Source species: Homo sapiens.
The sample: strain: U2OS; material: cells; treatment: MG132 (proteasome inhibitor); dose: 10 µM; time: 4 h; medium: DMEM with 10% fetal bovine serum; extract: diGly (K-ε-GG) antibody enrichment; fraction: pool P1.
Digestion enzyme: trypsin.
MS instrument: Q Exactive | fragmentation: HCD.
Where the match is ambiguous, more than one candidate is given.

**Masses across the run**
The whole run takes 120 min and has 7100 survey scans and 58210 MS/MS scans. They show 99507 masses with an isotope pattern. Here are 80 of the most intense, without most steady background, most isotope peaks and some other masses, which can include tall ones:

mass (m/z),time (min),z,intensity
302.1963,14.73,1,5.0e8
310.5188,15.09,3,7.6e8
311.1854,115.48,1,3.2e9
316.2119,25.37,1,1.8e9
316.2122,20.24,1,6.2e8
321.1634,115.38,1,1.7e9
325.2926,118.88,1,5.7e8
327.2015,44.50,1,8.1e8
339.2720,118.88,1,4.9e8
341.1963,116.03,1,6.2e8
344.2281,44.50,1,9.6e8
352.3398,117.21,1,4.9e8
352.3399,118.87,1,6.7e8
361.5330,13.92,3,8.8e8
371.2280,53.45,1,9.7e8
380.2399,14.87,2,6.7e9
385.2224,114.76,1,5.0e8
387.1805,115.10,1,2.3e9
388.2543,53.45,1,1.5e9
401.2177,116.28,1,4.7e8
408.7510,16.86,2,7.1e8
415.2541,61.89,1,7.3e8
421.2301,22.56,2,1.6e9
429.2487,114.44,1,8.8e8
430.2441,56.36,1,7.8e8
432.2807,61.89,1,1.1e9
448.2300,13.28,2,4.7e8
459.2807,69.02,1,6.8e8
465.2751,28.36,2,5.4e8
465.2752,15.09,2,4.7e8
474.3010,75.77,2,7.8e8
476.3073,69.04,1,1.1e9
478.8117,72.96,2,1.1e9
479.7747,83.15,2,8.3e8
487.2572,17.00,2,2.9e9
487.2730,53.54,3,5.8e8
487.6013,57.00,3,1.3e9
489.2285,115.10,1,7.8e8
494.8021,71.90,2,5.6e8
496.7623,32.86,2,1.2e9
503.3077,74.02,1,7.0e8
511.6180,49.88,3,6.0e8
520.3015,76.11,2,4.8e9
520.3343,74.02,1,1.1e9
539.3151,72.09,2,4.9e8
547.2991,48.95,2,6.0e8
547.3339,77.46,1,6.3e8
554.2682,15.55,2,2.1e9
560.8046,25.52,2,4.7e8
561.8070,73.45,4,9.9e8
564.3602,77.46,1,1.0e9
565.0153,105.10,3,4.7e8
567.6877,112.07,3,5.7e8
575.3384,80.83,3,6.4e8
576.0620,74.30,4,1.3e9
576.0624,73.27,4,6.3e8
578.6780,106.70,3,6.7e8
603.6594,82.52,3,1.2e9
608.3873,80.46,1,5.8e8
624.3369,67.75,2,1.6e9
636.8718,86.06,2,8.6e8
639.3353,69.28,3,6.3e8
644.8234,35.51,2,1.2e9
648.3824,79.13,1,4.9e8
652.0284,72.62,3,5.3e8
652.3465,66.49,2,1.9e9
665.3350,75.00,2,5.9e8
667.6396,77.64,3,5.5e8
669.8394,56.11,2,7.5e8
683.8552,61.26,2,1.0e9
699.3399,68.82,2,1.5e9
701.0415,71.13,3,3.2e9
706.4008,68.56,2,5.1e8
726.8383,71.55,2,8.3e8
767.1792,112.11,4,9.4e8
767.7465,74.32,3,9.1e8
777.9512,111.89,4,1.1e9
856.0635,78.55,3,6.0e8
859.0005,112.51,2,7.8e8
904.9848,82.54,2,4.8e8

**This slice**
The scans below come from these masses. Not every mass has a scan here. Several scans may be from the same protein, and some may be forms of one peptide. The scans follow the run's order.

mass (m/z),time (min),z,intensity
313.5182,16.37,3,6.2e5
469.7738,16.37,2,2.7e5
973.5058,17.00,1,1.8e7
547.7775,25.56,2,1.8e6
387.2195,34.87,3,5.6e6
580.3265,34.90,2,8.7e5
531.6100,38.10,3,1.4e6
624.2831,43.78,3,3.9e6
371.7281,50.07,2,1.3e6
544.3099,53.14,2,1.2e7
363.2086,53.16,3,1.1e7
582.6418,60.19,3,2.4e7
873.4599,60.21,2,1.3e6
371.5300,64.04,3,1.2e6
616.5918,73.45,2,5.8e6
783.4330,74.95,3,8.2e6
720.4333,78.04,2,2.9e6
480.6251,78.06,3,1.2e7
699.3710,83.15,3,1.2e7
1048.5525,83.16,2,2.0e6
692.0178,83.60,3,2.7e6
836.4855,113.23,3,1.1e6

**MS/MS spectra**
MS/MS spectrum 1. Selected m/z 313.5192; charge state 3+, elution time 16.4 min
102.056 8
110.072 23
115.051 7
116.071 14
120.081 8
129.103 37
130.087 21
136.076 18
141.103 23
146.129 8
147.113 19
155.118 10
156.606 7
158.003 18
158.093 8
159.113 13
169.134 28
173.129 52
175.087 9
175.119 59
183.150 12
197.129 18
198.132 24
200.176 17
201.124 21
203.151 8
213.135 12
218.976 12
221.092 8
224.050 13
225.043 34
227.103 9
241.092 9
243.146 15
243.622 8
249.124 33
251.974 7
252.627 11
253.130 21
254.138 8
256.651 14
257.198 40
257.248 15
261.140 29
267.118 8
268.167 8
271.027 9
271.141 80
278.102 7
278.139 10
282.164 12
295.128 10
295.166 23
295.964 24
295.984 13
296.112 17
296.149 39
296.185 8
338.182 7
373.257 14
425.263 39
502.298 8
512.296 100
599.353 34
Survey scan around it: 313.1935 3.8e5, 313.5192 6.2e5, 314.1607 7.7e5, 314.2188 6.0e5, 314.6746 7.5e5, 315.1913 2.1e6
Match: K[GG]PPEVVR
ID confidence: very likely, 90%
Assigned peaks: 102.056 = imm E, 158.093 = y1-NH3, 175.119 = y1, 373.257 = y3, 502.298 = y4, 599.353 = y5

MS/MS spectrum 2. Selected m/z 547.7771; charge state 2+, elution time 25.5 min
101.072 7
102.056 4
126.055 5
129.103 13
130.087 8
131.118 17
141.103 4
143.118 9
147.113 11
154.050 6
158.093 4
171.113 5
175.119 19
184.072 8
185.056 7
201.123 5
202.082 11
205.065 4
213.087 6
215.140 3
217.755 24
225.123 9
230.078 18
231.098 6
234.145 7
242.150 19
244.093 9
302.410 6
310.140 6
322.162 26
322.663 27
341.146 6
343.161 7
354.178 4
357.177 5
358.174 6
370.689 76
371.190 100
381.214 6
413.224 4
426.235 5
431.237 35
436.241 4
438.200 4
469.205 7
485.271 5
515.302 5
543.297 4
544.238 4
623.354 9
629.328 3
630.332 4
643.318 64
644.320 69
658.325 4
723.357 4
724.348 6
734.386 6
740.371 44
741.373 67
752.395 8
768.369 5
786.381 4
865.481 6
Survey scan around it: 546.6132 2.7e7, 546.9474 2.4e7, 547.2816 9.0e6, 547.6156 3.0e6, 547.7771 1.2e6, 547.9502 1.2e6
Match: NDLEK[GG]FSK
ID confidence: very likely, 90%
Assigned peaks: 102.056 = imm E, 129.103 = y1-H2O, 130.087 = y1-NH3, 147.113 = y1, 202.082 = a2, 230.078 = b2, 234.145 = y2, 343.161 = b3, 381.214 = y3, 623.354 = y4, 734.386 = y5-H2O, 752.395 = y5, 865.481 = y6

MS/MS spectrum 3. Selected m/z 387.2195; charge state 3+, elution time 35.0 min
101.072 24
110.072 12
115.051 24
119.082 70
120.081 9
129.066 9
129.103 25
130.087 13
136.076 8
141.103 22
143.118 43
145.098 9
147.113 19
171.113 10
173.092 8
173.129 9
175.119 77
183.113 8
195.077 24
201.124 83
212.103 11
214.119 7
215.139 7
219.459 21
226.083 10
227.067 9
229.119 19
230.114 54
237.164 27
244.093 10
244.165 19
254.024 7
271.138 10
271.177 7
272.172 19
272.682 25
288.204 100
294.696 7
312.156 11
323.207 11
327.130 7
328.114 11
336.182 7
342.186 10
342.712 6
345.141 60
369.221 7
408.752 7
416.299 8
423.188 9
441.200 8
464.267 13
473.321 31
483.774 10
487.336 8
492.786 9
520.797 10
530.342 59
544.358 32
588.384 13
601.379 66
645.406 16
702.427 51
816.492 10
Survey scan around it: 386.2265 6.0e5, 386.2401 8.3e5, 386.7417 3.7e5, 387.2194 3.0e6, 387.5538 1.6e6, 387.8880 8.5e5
Match: TQDLTAK[GG]LR
ID confidence: near certain, 99%
Assigned peaks: 101.072 = imm Q, 175.119 = y1, 212.103 = b2-H2O, 230.114 = b2, 271.177 = y2-NH3, 288.204 = y2, 327.130 = b3-H2O, 328.114 = b3-NH3, 342.712 = y5-H2O++, 345.141 = b3, 441.200 = b4-NH3, 520.797 = y8-H2O++, 530.342 = y3, 601.379 = y4, 702.427 = y5

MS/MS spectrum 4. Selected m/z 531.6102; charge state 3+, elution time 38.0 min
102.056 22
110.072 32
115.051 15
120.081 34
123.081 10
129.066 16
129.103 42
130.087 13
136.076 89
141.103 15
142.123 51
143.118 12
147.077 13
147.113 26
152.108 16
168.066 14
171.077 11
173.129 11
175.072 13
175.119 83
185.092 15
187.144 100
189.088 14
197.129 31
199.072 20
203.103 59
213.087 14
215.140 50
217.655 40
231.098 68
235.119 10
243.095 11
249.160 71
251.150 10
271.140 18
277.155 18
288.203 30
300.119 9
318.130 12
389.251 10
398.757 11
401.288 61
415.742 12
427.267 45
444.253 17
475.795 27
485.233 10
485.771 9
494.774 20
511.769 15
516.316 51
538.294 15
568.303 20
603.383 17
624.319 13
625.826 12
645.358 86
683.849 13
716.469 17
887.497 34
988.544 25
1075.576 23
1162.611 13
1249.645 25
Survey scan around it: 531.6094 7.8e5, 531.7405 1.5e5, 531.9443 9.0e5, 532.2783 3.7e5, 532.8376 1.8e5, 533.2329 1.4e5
Match: ITESSSTK[GG]EDLLR
ID confidence: near certain, 99%
Assigned peaks: 102.056 = imm E, 175.119 = y1, 187.144 = a2, 197.129 = b2-H2O, 215.140 = b2, 288.203 = y2, 300.119 = int. TES-H2O, 318.130 = int. TES, 401.288 = y3, 444.253 = y6++, 485.771 = y7-H2O++, 494.774 = y7++, 516.316 = y4, 538.294 = y8++, 645.358 = y5, 887.497 = y6, 988.544 = y7, 1075.576 = y8, 1162.611 = y9, 1249.645 = y10

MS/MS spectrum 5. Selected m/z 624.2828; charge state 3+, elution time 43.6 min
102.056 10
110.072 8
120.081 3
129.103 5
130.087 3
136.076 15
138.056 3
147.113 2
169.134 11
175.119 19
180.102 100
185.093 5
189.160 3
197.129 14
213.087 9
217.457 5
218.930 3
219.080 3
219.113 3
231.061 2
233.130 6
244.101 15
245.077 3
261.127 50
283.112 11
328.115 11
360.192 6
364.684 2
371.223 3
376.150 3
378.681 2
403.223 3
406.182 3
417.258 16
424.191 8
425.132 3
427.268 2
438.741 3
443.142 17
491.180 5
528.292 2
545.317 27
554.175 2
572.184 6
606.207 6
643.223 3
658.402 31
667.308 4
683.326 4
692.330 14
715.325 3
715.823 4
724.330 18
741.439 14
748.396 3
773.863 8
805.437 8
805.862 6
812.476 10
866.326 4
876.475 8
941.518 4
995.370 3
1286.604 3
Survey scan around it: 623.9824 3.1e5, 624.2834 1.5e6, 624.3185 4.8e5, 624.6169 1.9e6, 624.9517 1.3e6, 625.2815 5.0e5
Match: LM[Oxidation]YPDDDEAM[Oxidation]LQK[GG]R
ID confidence: near certain, 99%
Assigned peaks: 102.056 = imm E, 136.076 = imm Y, 175.119 = y1, 197.129 = b2-CH4SO, 233.130 = a2, 261.127 = b2, 328.115 = int. PDD, 360.192 = b3-CH4SO, 371.223 = y5-CH4SO++, 376.150 = int. YPD, 403.223 = y5++, 406.182 = b3-H2O, 417.258 = y2, 424.191 = b3, 438.741 = y6++, 443.142 = int. PDDD, 491.180 = int. YPDD, 528.292 = y3-NH3, 545.317 = y3, 572.184 = int. PDDDE, 643.223 = int. PDDDEA, 658.402 = y4, 692.330 = y11-CH4SO++, 715.325 = y11-H2O++, 715.823 = y11-NH3++, 724.330 = y11++, 741.439 = y5-CH4SO, 773.863 = y12-CH4SO++, 805.437 = y5, 805.862 = y12++, 812.476 = y6-CH4SO, 866.326 = b7, 876.475 = y6, 941.518 = y7-CH4SO, 995.370 = b8, 1286.604 = y10-CH4SO

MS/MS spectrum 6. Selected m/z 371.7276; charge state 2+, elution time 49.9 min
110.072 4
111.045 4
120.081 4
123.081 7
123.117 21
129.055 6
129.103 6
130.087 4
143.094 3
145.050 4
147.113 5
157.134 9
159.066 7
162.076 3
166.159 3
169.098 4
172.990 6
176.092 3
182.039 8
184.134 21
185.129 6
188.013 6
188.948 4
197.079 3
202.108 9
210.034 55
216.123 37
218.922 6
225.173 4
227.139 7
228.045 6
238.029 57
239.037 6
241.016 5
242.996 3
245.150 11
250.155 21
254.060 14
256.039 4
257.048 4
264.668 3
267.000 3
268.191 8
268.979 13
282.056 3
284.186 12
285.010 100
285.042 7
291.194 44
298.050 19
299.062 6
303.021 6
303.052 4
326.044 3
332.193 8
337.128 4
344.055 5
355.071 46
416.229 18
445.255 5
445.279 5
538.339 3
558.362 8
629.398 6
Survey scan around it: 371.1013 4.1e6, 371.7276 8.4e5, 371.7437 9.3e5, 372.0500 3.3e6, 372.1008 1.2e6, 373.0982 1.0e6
Match: no reliable match

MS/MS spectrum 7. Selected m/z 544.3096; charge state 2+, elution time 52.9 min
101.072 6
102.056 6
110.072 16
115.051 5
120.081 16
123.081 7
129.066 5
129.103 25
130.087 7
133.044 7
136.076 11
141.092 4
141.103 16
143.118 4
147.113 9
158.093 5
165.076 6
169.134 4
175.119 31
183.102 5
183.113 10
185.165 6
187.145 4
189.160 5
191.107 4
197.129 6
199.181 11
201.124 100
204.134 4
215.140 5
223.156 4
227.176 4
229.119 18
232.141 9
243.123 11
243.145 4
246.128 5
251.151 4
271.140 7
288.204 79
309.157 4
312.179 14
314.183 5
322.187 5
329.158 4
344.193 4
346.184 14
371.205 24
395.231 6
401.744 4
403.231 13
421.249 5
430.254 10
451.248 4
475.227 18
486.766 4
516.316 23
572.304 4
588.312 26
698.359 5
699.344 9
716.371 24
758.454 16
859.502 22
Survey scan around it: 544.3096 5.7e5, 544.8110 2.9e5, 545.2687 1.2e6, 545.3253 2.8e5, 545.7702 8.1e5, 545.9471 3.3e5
Match: DLTK[GG]LDLR
ID confidence: near certain, 99%
Assigned peaks: 158.093 = y1-NH3, 175.119 = y1, 187.145 = int. LT-CO, 197.129 = int. LT-H2O, 201.124 = a2, 215.140 = int. LT, 229.119 = b2, 288.204 = y2, 344.193 = int. TK[GG], 403.231 = y3, 421.249 = y6-H2O++, 430.254 = y6++, 516.316 = y4, 572.304 = b4, 758.454 = y5, 859.502 = y6

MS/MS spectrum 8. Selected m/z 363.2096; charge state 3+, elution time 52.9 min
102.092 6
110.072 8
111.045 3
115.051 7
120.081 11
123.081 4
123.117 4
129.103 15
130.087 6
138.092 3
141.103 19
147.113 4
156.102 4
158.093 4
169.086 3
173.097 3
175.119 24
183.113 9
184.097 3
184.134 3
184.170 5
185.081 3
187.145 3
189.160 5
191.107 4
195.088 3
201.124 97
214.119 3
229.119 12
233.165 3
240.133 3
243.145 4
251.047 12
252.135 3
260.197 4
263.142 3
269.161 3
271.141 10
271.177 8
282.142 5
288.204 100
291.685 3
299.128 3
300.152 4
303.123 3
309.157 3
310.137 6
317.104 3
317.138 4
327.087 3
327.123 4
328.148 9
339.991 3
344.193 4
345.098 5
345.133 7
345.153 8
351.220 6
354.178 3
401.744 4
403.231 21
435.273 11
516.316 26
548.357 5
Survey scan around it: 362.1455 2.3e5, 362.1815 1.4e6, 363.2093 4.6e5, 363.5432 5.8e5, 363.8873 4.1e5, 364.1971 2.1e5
The same neutral mass as scan 7, at another charge and at about the same time. Recurring here: scan 7's b2, y1, y2, y3 and y4.
Match: DLTK[GG]LDLR
ID confidence: near certain, 99%
Assigned peaks: 158.093 = y1-NH3, 175.119 = y1, 201.124 = a2, 229.119 = b2, 271.177 = y2-NH3, 288.204 = y2, 344.193 = int. TK[GG], 403.231 = y3, 516.316 = y4

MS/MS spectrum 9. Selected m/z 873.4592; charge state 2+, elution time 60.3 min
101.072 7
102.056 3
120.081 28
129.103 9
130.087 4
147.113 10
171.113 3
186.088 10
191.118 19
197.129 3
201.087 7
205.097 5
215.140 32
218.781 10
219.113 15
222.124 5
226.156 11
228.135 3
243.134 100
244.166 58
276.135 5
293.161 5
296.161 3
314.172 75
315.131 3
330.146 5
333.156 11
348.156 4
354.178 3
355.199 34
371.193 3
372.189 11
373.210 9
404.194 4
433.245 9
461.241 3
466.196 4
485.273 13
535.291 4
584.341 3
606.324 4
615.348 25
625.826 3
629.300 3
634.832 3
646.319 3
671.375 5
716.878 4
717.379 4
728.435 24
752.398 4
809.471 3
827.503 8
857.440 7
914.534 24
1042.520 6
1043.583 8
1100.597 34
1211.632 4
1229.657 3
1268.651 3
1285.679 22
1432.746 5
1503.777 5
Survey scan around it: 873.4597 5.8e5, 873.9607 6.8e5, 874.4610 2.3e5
Match: LEAFGQGESVLK[GG]EPK
ID confidence: near certain, 99%
Assigned peaks: 101.072 = imm Q, 102.056 = imm E, 120.081 = imm F, 129.103 = y1-H2O, 130.087 = y1-NH3, 147.113 = y1, 186.088 = int. GQ, 191.118 = int. AF-CO, 201.087 = int. EA, 205.097 = int. FG, 215.140 = a2, 219.113 = int. AF, 226.156 = y2-H2O, 243.134 = b2, 244.166 = y2, 276.135 = int. AFG, 296.161 = b3-H2O, 314.172 = b3, 315.131 = int. QGE, 330.146 = int. EAF-H2O, 333.156 = int. FGQ, 348.156 = int. EAF, 354.178 = int. K[GG]E-H2O, 355.199 = y3-H2O, 372.189 = int. K[GG]E, 373.210 = y3, 404.194 = int. AFGQ, 433.245 = a4, 461.241 = b4, 485.273 = int. LK[GG]E, 584.341 = int. VLK[GG]E, 606.324 = y10-NH3++, 615.348 = y4, 629.300 = b6-NH3, 634.832 = y11-NH3++, 646.319 = b6, 716.878 = y12++, 717.379 = y12++ M+1, 728.435 = y5, 752.398 = y13++, 827.503 = y6, 914.534 = y7, 1043.583 = y8, 1100.597 = y9, 1211.632 = y10-NH3, 1268.651 = y11-NH3, 1285.679 = y11, 1432.746 = y12, 1503.777 = y13

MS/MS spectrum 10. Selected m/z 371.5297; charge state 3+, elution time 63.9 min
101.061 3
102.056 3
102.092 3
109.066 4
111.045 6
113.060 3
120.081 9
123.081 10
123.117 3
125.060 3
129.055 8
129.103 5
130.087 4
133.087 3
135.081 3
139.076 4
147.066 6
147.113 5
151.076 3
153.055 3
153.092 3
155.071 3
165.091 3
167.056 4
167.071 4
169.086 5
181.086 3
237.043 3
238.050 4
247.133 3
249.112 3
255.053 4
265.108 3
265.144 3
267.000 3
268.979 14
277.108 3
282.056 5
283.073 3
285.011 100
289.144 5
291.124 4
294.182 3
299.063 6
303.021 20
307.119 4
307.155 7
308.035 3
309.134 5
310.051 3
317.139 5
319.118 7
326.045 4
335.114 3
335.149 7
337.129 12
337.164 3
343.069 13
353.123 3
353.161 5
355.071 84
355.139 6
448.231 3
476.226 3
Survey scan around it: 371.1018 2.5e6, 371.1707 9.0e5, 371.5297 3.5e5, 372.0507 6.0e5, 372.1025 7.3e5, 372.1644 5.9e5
Match: DRGFELTFK
ID confidence: long shot, 35%
Assigned peaks: 102.056 = imm E, 120.081 = imm F, 129.103 = y1-H2O, 130.087 = y1-NH3, 147.113 = y1, 294.182 = y2, 448.231 = a4, 476.226 = b4

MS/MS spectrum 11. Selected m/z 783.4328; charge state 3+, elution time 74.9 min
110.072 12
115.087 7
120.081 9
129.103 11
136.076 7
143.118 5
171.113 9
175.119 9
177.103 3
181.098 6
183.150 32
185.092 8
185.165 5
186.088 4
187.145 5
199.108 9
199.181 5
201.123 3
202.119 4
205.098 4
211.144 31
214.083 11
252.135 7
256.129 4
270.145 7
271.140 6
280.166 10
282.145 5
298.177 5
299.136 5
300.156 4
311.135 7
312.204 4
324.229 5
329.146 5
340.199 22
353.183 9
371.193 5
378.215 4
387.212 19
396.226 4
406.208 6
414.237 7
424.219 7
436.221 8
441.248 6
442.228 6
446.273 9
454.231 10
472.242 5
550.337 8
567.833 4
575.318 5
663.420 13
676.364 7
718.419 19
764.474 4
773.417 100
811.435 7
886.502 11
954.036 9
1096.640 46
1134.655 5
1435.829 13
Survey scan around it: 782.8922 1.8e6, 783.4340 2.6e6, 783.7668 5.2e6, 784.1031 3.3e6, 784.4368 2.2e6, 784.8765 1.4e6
Match: GSSPLPTATTPK[GG]PLIPTEASIR
ID confidence: very likely, 90%
Assigned peaks: 171.113 = int. PT-CO, 175.119 = y1, 181.098 = int. PT-H2O, 183.150 = int. PL-CO, 185.092 = int. SP, 199.108 = int. PT, 201.123 = int. SI, 211.144 = int. PL, 214.083 = b3-H2O, 252.135 = int. PTA-H2O, 270.145 = int. PTA, 280.166 = int. SPL-H2O, 282.145 = int. TTP-H2O, 298.177 = int. SPL, 300.156 = int. TTP, 311.135 = b4-H2O, 312.204 = int. PK[GG]-CO, 324.229 = int. PLI, 329.146 = b4, 340.199 = int. PK[GG], 371.193 = int. PTAT, 387.212 = y7++, 414.237 = a5, 424.219 = b5-H2O, 441.248 = int. TPK[GG], 442.228 = b5, 446.273 = y4, 472.242 = int. PTATT, 550.337 = int. PK[GG]PL, 575.318 = y5, 663.420 = int. PK[GG]PLI, 676.364 = y6, 718.419 = y12++, 773.417 = y7, 886.502 = y8, 954.036 = y17++, 1096.640 = y10, 1435.829 = y12

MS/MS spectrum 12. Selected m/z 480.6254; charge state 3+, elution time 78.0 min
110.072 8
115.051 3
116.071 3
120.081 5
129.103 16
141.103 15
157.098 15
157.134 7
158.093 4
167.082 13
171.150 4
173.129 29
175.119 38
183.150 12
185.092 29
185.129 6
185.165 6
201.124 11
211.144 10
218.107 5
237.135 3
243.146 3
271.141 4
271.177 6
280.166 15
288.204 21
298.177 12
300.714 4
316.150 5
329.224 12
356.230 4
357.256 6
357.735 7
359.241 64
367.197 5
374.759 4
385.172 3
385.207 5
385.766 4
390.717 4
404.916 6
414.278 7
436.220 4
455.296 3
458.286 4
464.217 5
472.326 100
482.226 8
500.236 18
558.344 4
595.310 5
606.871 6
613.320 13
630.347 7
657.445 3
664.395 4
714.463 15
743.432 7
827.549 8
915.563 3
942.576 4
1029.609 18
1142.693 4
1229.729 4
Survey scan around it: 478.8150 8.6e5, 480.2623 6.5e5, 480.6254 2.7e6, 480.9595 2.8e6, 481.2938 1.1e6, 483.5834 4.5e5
Match: IPSISDLK[GG]LAIR
ID confidence: near certain, 99%
Assigned peaks: 157.098 = int. PS-CO, 157.134 = int. LA-CO, 158.093 = y1-NH3, 167.082 = int. PS-H2O, 173.129 = int. SI-CO, 175.119 = y1, 183.150 = a2, 185.092 = int. PS, 185.129 = int. LA, 201.124 = int. SI, 211.144 = b2, 271.177 = y2-NH3, 280.166 = b3-H2O, 288.204 = y2, 298.177 = b3, 316.150 = int. ISD, 356.230 = int. LK[GG], 357.735 = y5++, 359.241 = y3, 385.207 = int. PSIS, 414.278 = y6++, 455.296 = y4-NH3, 472.326 = y4, 500.236 = int. PSISD, 595.310 = b6-H2O, 613.320 = b6, 714.463 = y5, 827.549 = y6, 942.576 = y7, 1029.609 = y8, 1142.693 = y9, 1229.729 = y10

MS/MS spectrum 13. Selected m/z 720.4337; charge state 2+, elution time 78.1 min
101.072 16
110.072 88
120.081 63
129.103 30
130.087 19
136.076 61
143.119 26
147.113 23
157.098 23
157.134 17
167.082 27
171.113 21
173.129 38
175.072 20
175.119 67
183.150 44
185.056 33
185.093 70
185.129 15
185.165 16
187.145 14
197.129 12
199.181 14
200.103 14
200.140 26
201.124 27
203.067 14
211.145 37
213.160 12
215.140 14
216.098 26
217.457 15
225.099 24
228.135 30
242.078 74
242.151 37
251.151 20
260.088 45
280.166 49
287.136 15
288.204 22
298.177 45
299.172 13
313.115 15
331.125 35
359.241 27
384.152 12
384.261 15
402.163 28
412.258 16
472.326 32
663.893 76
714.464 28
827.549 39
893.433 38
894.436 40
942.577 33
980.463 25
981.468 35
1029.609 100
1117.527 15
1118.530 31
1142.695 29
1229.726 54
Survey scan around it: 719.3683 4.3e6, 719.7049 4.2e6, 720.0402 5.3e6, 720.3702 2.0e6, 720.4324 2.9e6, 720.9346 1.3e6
The same neutral mass as scan 12, in a different charge state and at about the same time. Recurring here: that scan's y3, y4, y5, y6, y7, y8, y9 and y10.
Match: IPSISDLK[GG]LAIR
ID confidence: near certain, 99%
Assigned peaks: 175.119 = y1, 183.150 = a2, 211.145 = b2, 280.166 = b3-H2O, 288.204 = y2, 298.177 = b3, 359.241 = y3, 472.326 = y4, 663.893 = y11++, 714.464 = y5, 827.549 = y6, 942.577 = y7, 1029.609 = y8, 1142.695 = y9, 1229.726 = y10
Likely also present: DSGAALGLGIALHSPC[Carbamidomethyl]YAQVR, charge 3, m/z 719.37; its peaks: 203.067 = b2, 260.088 = b3, 331.125 = b4, 402.163 = b5, 893.433 = y7, 980.463 = y8, 1117.527 = y9

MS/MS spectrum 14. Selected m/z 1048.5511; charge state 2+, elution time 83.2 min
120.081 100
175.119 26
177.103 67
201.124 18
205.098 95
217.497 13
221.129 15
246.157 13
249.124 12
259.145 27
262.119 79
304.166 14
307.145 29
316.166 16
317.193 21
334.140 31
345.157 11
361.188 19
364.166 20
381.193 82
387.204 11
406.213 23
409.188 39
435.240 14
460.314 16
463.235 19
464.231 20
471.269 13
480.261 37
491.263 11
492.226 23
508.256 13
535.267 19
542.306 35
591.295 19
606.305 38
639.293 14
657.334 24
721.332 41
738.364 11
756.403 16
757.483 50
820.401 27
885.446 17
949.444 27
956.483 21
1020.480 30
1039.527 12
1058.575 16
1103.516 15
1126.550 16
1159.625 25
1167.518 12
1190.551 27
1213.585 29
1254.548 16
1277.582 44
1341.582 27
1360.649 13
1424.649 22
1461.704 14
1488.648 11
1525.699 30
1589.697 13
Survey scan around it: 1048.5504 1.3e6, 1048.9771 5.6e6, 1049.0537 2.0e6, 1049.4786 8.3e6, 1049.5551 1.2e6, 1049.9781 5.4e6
Match: GFELTFK[GG]TADDPSLSLIK
ID confidence: very likely, 90%
Assigned peaks: 120.081 = imm F, 177.103 = a2, 205.098 = b2, 334.140 = b3, 460.314 = y4, 491.263 = int. TFK[GG], 757.483 = y7, 1058.575 = y10, 1159.625 = y11

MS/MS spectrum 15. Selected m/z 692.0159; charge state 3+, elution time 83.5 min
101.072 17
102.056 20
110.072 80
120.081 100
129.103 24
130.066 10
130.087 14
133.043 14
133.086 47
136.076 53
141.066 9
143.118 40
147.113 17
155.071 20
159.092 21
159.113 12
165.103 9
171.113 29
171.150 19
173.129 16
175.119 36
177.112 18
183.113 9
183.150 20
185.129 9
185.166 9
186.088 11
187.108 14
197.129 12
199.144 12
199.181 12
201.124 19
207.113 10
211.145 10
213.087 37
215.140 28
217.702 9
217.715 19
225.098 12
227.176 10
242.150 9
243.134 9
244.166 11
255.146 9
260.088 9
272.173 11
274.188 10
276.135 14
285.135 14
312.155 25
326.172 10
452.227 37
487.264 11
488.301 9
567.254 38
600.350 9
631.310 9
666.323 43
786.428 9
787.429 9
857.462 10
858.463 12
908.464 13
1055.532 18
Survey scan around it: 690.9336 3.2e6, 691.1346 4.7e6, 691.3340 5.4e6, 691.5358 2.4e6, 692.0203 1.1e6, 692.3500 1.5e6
Match: LPDVYGVFQFK[GG]VDYNR
ID confidence: near certain, 99%
Assigned peaks: 101.072 = imm Q, 120.081 = imm F, 136.076 = imm Y, 175.119 = y1, 183.150 = a2, 211.145 = b2, 312.155 = int. PDV, 326.172 = b3, 452.227 = y3, 567.254 = y4, 631.310 = int. PDVYGV, 666.323 = y5, 908.464 = y6, 1055.532 = y7
Likely also present: ANEFHDVNC[Carbamidomethyl]EVVAVSVDSHFSHLAWINTPR, charge 5, m/z 690.93; its peaks: 186.088 = b2, 272.173 = y2, 487.264 = y4, 600.350 = y5, 786.428 = y6, 857.462 = y7

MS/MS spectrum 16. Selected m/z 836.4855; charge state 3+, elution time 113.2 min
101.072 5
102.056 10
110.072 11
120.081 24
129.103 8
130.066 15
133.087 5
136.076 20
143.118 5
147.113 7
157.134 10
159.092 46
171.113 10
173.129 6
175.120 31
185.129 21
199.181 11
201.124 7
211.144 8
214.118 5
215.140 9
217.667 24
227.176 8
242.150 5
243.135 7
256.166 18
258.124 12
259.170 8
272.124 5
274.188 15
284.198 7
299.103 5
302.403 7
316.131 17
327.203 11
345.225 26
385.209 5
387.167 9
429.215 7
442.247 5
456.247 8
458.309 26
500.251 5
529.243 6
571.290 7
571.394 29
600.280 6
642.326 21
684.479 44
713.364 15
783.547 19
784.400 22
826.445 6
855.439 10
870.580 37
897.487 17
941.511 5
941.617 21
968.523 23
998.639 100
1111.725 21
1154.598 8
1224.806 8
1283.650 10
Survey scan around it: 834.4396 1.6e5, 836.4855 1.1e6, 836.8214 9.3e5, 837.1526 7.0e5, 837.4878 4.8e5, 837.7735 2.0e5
Match: LAAAEWAALAWELLGASVLLIAVR
ID confidence: near certain, 99%
Assigned peaks: 102.056 = imm E, 143.118 = int. LG-CO, 157.134 = a2, 159.092 = imm W, 171.113 = int. LG, 175.120 = y1, 185.129 = b2, 199.181 = int. LL-CO, 214.118 = int. AAA, 215.140 = int. EL-CO, 227.176 = int. LL, 242.150 = int. LGA, 243.135 = int. EL, 256.166 = b3, 258.124 = int. WA, 272.124 = int. AAE, 274.188 = y2, 284.198 = int. LLG, 316.131 = int. EW, 327.203 = b4, 345.225 = y3, 387.167 = int. AEW, 429.215 = int. WEL, 442.247 = int. WAAL, 456.247 = b5, 458.309 = y4, 500.251 = int. LAWE, 571.394 = y5, 642.326 = b6, 684.479 = y6, 713.364 = b7, 783.547 = y7, 784.400 = b8, 870.580 = y8, 897.487 = b9, 941.617 = y9, 968.523 = b10, 998.639 = y10, 1111.725 = y11, 1154.598 = b11, 1224.806 = y12, 1283.650 = b12

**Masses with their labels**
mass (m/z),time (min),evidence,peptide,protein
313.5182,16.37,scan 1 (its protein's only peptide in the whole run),K[GG]PPEVVR,DONSON (rests on one peptide)
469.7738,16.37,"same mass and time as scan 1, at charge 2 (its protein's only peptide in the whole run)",K[GG]PPEVVR,DONSON (rests on one peptide)
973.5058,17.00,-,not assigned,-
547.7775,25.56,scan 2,NDLEK[GG]FSK,GFM1
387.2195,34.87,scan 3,TQDLTAK[GG]LR,ANKLE2
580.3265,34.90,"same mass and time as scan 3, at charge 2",TQDLTAK[GG]LR,ANKLE2
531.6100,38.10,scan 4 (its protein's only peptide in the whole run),ITESSSTK[GG]EDLLR,STAG2 (rests on one peptide)
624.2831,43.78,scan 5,LM[Oxidation]YPDDDEAM[Oxidation]LQK[GG]R,ANKLE2
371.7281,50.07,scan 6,not assigned,-
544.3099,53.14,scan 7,DLTK[GG]LDLR,MSTO1
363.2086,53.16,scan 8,DLTK[GG]LDLR,MSTO1
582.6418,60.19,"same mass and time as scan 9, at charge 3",LEAFGQGESVLK[GG]EPK,MSTO1
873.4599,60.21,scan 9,LEAFGQGESVLK[GG]EPK,MSTO1
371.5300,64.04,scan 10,DRGFELTFK (only a guess),"DDOST, if the peptide is right"
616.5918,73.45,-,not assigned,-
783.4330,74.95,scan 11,GSSPLPTATTPK[GG]PLIPTEASIR,MSTO1
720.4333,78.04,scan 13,IPSISDLK[GG]LAIR,GFM1
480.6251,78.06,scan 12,IPSISDLK[GG]LAIR,GFM1
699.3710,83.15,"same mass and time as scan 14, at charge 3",GFELTFK[GG]TADDPSLSLIK,DDOST
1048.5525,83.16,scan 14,GFELTFK[GG]TADDPSLSLIK,DDOST
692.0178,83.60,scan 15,LPDVYGVFQFK[GG]VDYNR,DDOST
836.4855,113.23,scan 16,LAAAEWAALAWELLGASVLLIAVR,ANKLE2

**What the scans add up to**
- Scans 2, 12 and 13: 2 peptides of Elongation factor G, mitochondrial (GFM1, Q96RP9). These scans cover residues 273-284 and 461-468 of its 751 residues.
- Scans 3, 5 and 16: 3 peptides of Ankyrin repeat and LEM domain-containing protein 2 (ANKLE2, Q86XL3). These scans cover residues 6-29, 306-314 and 382-395 of its 938 residues.
- Scans 7, 8, 9 and 11: 3 peptides of Protein misato homolog 1 (MSTO1, Q9BUK6). These scans cover residues 141-162, 192-206 and 526-533 of its 570 residues.
- Scans 14 and 15: 2 peptides of Dolichyl-diphosphooligosaccharide--protein glycosyltransferase 48 kDa subunit (DDOST, P39656). These scans cover residues 71-88 and 381-396 of its 456 residues. Scan 10 may belong here too.